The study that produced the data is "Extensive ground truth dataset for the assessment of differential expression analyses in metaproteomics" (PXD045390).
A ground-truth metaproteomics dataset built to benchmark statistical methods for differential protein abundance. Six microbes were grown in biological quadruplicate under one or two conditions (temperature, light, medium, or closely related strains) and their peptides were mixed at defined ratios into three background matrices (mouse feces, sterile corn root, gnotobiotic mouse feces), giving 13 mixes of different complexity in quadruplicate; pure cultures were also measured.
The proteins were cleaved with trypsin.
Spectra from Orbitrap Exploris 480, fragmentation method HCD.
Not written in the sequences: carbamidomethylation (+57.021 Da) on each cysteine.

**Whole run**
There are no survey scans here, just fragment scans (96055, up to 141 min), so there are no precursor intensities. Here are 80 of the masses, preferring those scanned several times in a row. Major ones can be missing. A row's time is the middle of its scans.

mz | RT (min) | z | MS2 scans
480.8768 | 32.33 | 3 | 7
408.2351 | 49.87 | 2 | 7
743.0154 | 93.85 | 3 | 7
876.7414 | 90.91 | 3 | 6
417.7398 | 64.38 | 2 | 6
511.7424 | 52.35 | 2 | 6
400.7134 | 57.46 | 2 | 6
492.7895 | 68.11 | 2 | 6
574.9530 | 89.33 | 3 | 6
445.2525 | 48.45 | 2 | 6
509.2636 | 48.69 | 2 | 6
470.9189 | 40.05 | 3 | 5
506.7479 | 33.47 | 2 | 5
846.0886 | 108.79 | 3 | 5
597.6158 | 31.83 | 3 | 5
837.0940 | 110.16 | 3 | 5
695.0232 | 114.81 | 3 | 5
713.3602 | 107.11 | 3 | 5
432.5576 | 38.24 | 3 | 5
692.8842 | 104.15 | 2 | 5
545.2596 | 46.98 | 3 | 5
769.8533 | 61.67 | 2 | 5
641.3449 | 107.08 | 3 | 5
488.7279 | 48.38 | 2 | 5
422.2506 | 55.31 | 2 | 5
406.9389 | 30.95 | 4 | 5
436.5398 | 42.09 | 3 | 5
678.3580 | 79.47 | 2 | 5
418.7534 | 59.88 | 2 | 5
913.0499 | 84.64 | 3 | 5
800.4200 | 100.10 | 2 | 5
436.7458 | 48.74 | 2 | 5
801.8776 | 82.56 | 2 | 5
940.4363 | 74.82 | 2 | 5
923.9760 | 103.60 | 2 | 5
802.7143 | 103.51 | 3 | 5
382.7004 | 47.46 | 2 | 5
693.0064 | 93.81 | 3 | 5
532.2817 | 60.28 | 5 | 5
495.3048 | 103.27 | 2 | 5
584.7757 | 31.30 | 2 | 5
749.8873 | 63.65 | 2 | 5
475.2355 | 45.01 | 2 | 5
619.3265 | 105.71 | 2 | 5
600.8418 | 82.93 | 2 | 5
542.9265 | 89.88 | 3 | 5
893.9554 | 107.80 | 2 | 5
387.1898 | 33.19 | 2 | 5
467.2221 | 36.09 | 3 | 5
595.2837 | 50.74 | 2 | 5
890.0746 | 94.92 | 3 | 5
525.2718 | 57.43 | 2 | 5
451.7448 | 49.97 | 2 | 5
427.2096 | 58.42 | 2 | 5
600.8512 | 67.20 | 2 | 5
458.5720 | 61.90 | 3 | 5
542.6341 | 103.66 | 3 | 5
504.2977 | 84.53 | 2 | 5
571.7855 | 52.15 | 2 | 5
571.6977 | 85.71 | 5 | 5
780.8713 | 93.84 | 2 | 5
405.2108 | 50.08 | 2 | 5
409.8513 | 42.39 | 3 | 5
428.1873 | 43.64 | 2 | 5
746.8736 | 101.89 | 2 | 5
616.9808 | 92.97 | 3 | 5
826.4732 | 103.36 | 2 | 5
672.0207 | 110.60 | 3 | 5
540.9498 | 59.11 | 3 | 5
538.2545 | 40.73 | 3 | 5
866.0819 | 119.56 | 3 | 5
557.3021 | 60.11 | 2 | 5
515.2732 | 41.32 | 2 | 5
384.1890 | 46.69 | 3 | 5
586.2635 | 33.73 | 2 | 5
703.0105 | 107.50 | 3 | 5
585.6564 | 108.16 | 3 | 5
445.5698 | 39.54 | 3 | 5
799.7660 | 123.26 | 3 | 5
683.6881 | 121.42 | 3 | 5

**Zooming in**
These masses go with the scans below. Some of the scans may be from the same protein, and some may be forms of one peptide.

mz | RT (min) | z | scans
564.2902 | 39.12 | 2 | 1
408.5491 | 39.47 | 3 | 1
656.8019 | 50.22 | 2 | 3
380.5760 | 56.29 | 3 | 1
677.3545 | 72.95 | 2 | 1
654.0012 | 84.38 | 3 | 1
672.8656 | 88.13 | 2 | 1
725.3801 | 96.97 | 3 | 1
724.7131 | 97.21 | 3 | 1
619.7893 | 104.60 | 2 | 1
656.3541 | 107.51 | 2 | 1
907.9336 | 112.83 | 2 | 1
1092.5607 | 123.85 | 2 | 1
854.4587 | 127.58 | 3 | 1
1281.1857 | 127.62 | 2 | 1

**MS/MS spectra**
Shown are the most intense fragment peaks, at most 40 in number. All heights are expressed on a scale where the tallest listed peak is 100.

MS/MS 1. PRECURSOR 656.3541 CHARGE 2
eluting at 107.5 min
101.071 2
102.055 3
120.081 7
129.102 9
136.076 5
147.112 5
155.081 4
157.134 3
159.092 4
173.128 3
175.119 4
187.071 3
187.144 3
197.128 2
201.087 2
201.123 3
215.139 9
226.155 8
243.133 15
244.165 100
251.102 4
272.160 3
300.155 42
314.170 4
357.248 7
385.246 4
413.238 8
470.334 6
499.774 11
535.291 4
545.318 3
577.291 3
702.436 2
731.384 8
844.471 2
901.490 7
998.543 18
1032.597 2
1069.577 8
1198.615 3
What each peak is: 102.055: E immonium | 159.092: W immonium | 175.119: y1 | 215.139: a2 | 243.133: b2 | 300.155: internal LGE | 314.170: b3 | 499.774: y9++ | 535.291: y10++ | 545.318: y4 | 731.384: y6 | 844.471: y7 | 901.490: y8 | 998.543: y9 | 1069.577: y10 | 1198.615: y11
Sequence: IEAPGLGEWLAR
Probability correct: 0.99
Source protein: Adenylate cyclase 1 (Ec 4.6.1.1) (Atp pyrophosphate-lyase 1) (Adenylyl cyclase 1) (cyaA12, Q1MGC9, Rhizobium johnstonii)

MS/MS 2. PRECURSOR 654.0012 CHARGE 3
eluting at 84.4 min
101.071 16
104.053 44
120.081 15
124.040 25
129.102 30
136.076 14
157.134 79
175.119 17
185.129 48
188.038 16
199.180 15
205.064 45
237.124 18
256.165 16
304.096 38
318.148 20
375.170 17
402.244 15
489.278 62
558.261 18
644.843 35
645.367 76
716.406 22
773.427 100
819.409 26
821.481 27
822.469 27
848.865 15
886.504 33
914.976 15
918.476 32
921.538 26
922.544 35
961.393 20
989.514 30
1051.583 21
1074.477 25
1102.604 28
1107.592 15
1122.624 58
What each peak is: 104.053: M immonium | 175.119: y1 | 304.096: b3 | 402.244: y4 | 489.278: y5 | 645.367: y7 | 716.406: y8 | 773.427: y9 | 886.504: y10 | 914.976: y19++ | 961.393: b9 | 1074.477: b10
Sequence: MGDVADDKEILGAGVSGGLR
Probability correct: 0.99
Source protein: Substrate-binding component of ABC transporter (pRL100410, Q1M796, Rhizobium johnstonii)

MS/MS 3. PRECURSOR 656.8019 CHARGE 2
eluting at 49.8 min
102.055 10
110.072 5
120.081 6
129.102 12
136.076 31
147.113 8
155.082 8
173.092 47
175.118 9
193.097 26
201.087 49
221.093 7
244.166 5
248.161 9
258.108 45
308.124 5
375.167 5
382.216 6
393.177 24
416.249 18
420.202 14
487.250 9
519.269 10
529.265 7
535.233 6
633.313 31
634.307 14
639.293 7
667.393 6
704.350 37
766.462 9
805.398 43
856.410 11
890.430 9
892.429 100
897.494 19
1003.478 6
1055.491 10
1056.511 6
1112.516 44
What each peak is: none made
Sequence: no confident match

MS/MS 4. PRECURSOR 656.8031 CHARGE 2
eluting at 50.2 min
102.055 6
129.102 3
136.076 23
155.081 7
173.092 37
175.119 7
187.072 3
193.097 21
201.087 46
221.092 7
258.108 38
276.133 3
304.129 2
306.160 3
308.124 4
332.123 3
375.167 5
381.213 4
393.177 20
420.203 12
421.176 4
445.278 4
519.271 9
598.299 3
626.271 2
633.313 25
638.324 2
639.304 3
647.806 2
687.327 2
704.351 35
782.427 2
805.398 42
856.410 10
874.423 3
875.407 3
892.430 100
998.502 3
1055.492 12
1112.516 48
What each peak is: 102.055: a1 | 136.076: Y immonium | 173.092: a2 | 175.119: y1 | 193.097: internal GY-CO | 201.087: b2 | 221.092: internal GY | 258.108: b3 | 306.160: y2 | 393.177: a4 | 421.176: b4 | 647.806: precursor-H2O++ | 874.423: y8-H2O | 875.407: y8-NH3 | 892.430: y8 | 1055.492: y9 | 1112.516: y10
Sequence: EAGYEVVGAMMR
Probability correct: 0.45
Source protein: tRNA-specific 2-thiouridylase MnmA (mnmA, Q72GX1, Thermus thermophilus), if the peptide is right

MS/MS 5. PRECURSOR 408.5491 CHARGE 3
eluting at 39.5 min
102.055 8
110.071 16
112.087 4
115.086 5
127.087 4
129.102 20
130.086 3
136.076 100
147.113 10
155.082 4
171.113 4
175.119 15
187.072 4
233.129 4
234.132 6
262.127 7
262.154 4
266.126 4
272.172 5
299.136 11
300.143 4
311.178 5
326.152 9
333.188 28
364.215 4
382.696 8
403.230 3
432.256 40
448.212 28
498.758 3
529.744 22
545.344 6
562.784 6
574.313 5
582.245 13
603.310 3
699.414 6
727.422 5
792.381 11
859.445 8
What each peak is: 110.071: H immonium | 112.087: R-NH3 immonium | 129.102: a2 | 175.119: y1 | 262.154: y2 | 266.126: internal GAH | 333.188: y3 | 432.256: y4 | 498.758: y9++ | 545.344: y5 | 562.784: y11++ | 582.245: b6 | 699.414: y7 | 792.381: b8 | 859.445: y8
Sequence: VGAHCGPIVASR
Probability correct: 0.99
Source protein: Adenylate cyclase 1 (Ec 4.6.1.1) (Atp pyrophosphate-lyase 1) (Adenylyl cyclase 1) (cyaA12, Q1MGC9, Rhizobium johnstonii)

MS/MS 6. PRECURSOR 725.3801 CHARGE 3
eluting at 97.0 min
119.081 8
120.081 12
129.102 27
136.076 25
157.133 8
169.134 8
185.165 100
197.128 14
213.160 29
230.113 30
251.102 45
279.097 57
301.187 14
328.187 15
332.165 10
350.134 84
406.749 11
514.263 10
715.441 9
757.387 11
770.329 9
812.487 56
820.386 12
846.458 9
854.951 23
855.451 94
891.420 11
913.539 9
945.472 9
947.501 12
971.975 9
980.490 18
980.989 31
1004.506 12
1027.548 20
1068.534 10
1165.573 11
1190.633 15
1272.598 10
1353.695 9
What each peak is: 120.081: F immonium | 129.102: y1-H2O | 136.076: Y immonium | 185.165: a2 | 213.160: b2 | 301.187: y3 | 328.187: b3 | 406.749: y8++ | 715.441: y7 | 812.487: y8 | 913.539: y9 | 971.975: y17-NH3++ | 980.490: y17++ | 980.989: y17++ 13C | 1004.506: b18-H2O++ | 1190.633: y11 | 1353.695: y12
Sequence: VIDFTDKYYNTPSTLIGPK selected as M+2
Probability correct: 0.90
Source protein: Substrate-binding component of ABC transporter (pRL100410, Q1M796, Rhizobium johnstonii)

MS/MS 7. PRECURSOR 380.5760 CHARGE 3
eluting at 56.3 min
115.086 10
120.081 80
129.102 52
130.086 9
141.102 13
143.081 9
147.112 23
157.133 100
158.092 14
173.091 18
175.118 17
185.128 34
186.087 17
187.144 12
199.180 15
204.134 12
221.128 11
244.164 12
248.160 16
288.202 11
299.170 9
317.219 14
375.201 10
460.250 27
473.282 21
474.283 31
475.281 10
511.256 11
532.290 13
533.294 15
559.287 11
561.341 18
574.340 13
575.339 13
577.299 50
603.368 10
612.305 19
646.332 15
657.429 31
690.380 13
What each peak is: 129.102: y1-H2O | 130.086: y1-NH3 | 147.112: y1 | 157.133: a2 | 185.128: b2 | 244.164: y2 | 299.170: b3 | 657.429: y6
Sequence: LANAITALKPK
Probability correct: 0.98
Source protein: Adenylate cyclase 1 (Ec 4.6.1.1) (Atp pyrophosphate-lyase 1) (Adenylyl cyclase 1) (cyaA12, Q1MGC9, Rhizobium johnstonii)

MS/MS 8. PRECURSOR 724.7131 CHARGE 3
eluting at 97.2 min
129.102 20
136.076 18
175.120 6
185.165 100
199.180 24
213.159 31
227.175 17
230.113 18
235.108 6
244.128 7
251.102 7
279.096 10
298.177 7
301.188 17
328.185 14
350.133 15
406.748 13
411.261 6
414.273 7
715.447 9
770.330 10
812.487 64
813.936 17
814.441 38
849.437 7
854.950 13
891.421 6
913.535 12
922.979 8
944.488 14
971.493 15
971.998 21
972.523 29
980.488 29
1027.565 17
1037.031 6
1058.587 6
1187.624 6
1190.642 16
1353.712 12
What each peak is: 129.102: y1-H2O | 136.076: Y immonium | 185.165: a2 | 199.180: internal LI-CO | 213.159: b2 | 227.175: internal LI | 244.128: internal DK | 301.188: y3 | 328.185: b3 | 406.748: y8++ | 414.273: y4 | 812.487: y8 | 849.437: y15++ | 913.535: y9 | 922.979: y16++ | 971.493: y17-H2O++ | 971.998: y17-H2O++ 13C | 980.488: y17++ | 1037.031: y18++ | 1190.642: y11 | 1353.712: y12
Sequence: VIDFTDKYYNTPSTLIGPK
Probability correct: 0.99
Source protein: Substrate-binding component of ABC transporter (pRL100410, Q1M796, Rhizobium johnstonii)

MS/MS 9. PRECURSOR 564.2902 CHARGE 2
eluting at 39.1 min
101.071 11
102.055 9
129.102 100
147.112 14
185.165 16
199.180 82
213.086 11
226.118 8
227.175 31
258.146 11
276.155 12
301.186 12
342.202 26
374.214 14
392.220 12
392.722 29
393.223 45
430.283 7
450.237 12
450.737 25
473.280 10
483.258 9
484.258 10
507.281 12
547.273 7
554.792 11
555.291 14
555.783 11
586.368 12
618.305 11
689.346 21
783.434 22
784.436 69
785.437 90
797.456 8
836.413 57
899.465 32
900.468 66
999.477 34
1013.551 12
What each peak is: 102.055: E immonium | 129.102: y1-H2O | 147.112: y1 | 258.146: y2-H2O | 276.155: y2 | 547.273: y5 | 618.305: y6 | 689.346: y7 | 836.413: y8 | 999.477: y9
Sequence: KYFAAAAEEK
Probability correct: 0.99
Source protein: Substrate-binding component of ABC transporter (pRL100410, Q1M796, Rhizobium johnstonii)

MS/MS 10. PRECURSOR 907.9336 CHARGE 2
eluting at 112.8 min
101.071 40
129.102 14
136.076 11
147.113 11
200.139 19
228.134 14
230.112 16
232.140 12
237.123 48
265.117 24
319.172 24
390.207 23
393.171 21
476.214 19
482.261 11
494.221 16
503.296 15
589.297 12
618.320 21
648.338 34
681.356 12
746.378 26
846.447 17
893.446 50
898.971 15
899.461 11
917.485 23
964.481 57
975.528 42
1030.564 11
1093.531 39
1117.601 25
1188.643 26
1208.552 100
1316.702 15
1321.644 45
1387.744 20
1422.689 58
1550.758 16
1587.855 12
What each peak is: 101.071: Q immonium | 136.076: Y immonium | 230.112: internal QT | 232.140: y2 | 237.123: a2 | 265.117: b2 | 319.172: y3 | 390.207: y4 | 393.171: b3 | 476.214: b4-H2O | 494.221: b4 | 503.296: y5 | 589.297: b5-H2O | 618.320: y6 | 746.378: y7 | 893.446: y8 | 964.481: y9 | 1093.531: y10 | 1208.552: y11 | 1321.644: y12 | 1422.689: y13 | 1550.758: y14
Sequence: TYQTLDEAFQDLASGR
Probability correct: 0.99
Source protein: Substrate-binding component of ABC transporter (pRL100410, Q1M796, Rhizobium johnstonii)
Probable co-eluting peptide: QVSLAQASLAAAVQQMAK (2+), giving 147.113: y1 | 228.134: b2 | 846.447: y8 | 917.485: y9 | 1030.564: y10 | 1117.601: y11 | 1188.643: y12 | 1316.702: y13 | 1387.744: y14 | 1587.855: y16

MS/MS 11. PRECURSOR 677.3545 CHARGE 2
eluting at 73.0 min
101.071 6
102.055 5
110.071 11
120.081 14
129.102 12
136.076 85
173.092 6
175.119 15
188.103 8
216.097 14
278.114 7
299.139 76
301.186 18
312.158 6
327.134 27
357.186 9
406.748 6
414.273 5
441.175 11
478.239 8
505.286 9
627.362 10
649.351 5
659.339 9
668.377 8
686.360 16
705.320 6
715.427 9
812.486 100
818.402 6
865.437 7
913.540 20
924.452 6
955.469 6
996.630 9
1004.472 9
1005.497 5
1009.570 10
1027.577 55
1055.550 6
Compared with scan 8, this peptide measures about 818.42 Da lighter. Recurring here: that scan's y3, y4, y8, y8++ and y9.
What each peak is: 129.102: y1-H2O | 136.076: Y immonium | 188.103: internal NT-CO | 216.097: internal NT | 278.114: internal YN | 299.139: a2 | 301.186: y3 | 327.134: b2 | 406.748: y8++ | 414.273: y4 | 441.175: b3 | 505.286: y10-H2O++ | 715.427: y7 | 812.486: y8 | 913.540: y9 | 1009.570: y10-H2O | 1027.577: y10
Sequence: YYNTPSTLIGPK
Probability correct: 0.99
Source protein: Substrate-binding component of ABC transporter (pRL100410, Q1M796, Rhizobium johnstonii)

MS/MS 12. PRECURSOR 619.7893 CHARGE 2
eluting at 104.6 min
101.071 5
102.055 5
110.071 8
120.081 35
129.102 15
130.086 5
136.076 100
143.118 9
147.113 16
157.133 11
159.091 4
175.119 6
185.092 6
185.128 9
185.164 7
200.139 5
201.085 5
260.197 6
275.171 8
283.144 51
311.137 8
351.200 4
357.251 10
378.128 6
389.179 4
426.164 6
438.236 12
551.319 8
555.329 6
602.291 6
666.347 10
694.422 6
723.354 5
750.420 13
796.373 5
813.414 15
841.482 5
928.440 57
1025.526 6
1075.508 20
What each peak is: 120.081: F immonium | 129.102: y1-H2O | 130.086: y1-NH3 | 136.076: Y immonium | 147.113: y1 | 200.139: y2-H2O | 275.171: y3 | 283.144: a2 | 311.137: b2 | 378.128: internal DFD | 426.164: b3 | 438.236: y4 | 551.319: y5 | 666.347: y6 | 813.414: y7 | 928.440: y8 | 1075.508: y9
Sequence: YFDFDIYGAK
Probability correct: 0.99
Source protein: Substrate-binding component of ABC transporter (pRL100410, Q1M796, Rhizobium johnstonii)

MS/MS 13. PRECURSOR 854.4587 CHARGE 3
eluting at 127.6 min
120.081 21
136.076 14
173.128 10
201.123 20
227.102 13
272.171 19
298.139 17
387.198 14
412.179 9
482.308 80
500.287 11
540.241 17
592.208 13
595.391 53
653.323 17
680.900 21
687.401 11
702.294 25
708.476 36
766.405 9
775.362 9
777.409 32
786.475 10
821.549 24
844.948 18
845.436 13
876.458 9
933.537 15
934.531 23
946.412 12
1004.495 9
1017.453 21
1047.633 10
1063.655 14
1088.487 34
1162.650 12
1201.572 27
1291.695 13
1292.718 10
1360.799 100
What each peak is: 120.081: F immonium | 173.128: a2 | 201.123: b2 | 227.102: internal PE | 272.171: y2 | 298.139: b3-H2O | 412.179: internal PEAN | 482.308: y4 | 500.287: internal PFAAI | 540.241: internal PEANQ | 595.391: y5 | 653.323: internal PEANQL | 680.900: y12++ | 702.294: b7 | 708.476: y6 | 946.412: b9 | 1017.453: b10 | 1063.655: y9 | 1088.487: b11 | 1201.572: b12 | 1360.799: y12
Sequence: VTDAAEDPFAAIPEANQLLLPLPR
Probability correct: 0.99
Source protein: Adenylate cyclase 1 (Ec 4.6.1.1) (Atp pyrophosphate-lyase 1) (Adenylyl cyclase 1) (cyaA12, Q1MGC9, Rhizobium johnstonii)

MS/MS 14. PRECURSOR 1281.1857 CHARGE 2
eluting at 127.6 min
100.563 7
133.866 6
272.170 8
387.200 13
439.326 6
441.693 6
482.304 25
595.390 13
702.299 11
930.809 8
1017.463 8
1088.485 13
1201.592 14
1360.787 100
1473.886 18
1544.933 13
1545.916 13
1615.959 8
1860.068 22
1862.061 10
Same neutral mass as scan 13, at another charge and at about the same time. Recurring here: scan 13's b7, b10, b11, b12, y2, y4, y5 and y12.
What each peak is: 272.170: y2 | 387.200: internal PFAA | 482.304: y4 | 595.390: y5 | 702.299: b7 | 1017.463: b10 | 1088.485: b11 | 1201.592: b12 | 1360.787: y12 | 1473.886: y13 | 1544.933: y14 | 1615.959: y15 | 1860.068: y17
Sequence: VTDAAEDPFAAIPEANQLLLPLPR
Probability correct: 0.90
Source protein: Adenylate cyclase 1 (Ec 4.6.1.1) (Atp pyrophosphate-lyase 1) (Adenylyl cyclase 1) (cyaA12, Q1MGC9, Rhizobium johnstonii)

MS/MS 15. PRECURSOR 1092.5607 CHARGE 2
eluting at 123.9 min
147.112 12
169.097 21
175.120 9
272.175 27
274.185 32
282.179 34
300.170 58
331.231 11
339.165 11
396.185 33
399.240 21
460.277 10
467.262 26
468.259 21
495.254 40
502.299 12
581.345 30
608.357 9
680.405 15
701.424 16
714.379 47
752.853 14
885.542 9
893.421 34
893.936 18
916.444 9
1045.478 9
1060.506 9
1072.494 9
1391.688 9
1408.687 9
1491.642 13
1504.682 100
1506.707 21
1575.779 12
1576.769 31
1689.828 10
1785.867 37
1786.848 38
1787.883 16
What each peak is: 169.097: internal PA | 175.120: y1 | 272.175: a2 | 274.185: y2 | 282.179: internal PAL | 300.170: b2 | 399.240: b3 | 502.299: y4 | 680.405: b6 | 714.379: y6 | 752.853: y13++ | 893.421: y16++ | 916.444: y8 | 1045.478: y9 | 1504.682: y13 | 1785.867: y16
Sequence: WLVPALPSFQESDPDLDVR
Probability correct: 0.90
Source protein: LysR family transcriptional regulator (RL3087, Q1MEQ1, Rhizobium johnstonii)

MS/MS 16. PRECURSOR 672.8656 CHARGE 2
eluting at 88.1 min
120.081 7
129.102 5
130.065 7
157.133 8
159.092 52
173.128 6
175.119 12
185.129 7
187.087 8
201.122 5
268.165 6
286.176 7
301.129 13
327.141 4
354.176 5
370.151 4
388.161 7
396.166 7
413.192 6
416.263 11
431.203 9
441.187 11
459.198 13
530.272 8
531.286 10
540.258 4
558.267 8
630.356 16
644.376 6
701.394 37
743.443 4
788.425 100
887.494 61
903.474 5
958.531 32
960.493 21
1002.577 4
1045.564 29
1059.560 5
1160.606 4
What each peak is: 157.133: a2 | 175.119: y1 | 185.129: b2 | 268.165: b3-H2O | 286.176: b3 | 630.356: y6 | 743.443: y7 | 903.474: y8 | 960.493: y9 | 1059.560: y10 | 1160.606: y11
Sequence: AITVGCIPSIASR
Probability correct: 0.98
Source protein: LysR family transcriptional regulator (RL3087, Q1MEQ1, Rhizobium johnstonii)
Probable co-eluting peptide: GGWSAVSGLDAAVR (2+), giving 301.129: b3 | 388.161: b4 | 416.263: y4 | 459.198: b5 | 531.286: y5 | 558.267: b6 | 644.376: y6 | 701.394: y7 | 788.425: y8 | 887.494: y9 | 958.531: y10 | 1045.564: y11

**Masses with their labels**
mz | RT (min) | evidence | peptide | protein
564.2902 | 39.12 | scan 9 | KYFAAAAEEK | Substrate-binding component of ABC transporter (Q1M796)
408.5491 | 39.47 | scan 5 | VGAHCGPIVASR | cyaA12
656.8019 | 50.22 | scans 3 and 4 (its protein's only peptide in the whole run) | EAGYEVVGAMMR (only a guess) | mnmA, if the peptide is right (rests on one peptide)
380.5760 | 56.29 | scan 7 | LANAITALKPK | cyaA12
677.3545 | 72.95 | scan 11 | YYNTPSTLIGPK | Substrate-binding component of ABC transporter (Q1M796)
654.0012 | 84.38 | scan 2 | MGDVADDKEILGAGVSGGLR | Substrate-binding component of ABC transporter (Q1M796)
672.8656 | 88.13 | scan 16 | AITVGCIPSIASR | LysR family transcriptional regulator (Q1MEQ1)
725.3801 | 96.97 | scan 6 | VIDFTDKYYNTPSTLIGPK selected as M+2 | Substrate-binding component of ABC transporter (Q1M796)
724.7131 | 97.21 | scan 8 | VIDFTDKYYNTPSTLIGPK | Substrate-binding component of ABC transporter (Q1M796)
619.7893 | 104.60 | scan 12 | YFDFDIYGAK | Substrate-binding component of ABC transporter (Q1M796)
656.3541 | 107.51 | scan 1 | IEAPGLGEWLAR | cyaA12
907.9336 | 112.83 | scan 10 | TYQTLDEAFQDLASGR | Substrate-binding component of ABC transporter (Q1M796)
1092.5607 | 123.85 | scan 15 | WLVPALPSFQESDPDLDVR | LysR family transcriptional regulator (Q1MEQ1)
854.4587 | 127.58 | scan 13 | VTDAAEDPFAAIPEANQLLLPLPR | cyaA12
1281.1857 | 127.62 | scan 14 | VTDAAEDPFAAIPEANQLLLPLPR | cyaA12

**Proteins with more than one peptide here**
- Scans 1, 5, 7, 13 and 14: 4 peptides of Adenylate cyclase 1 (Ec 4.6.1.1) (Atp pyrophosphate-lyase 1) (Adenylyl cyclase 1) (cyaA12, Q1MGC9, Rhizobium johnstonii). These scans cover residues 47-57, 101-124, 369-380 and 492-503 of its 583 residues.
- Scans 2, 6, 8, 9, 10, 11 and 12: 6 peptides of Substrate-binding component of ABC transporter (pRL100410, Q1M796, Rhizobium johnstonii). These scans cover residues 115-133, 163-188, 215-234 and 264-273 of its 273 residues.
- Scans 15 and 16: 2 peptides of LysR family transcriptional regulator (RL3087, Q1MEQ1, Rhizobium johnstonii). These scans cover residues 93-124 of its 292 residues.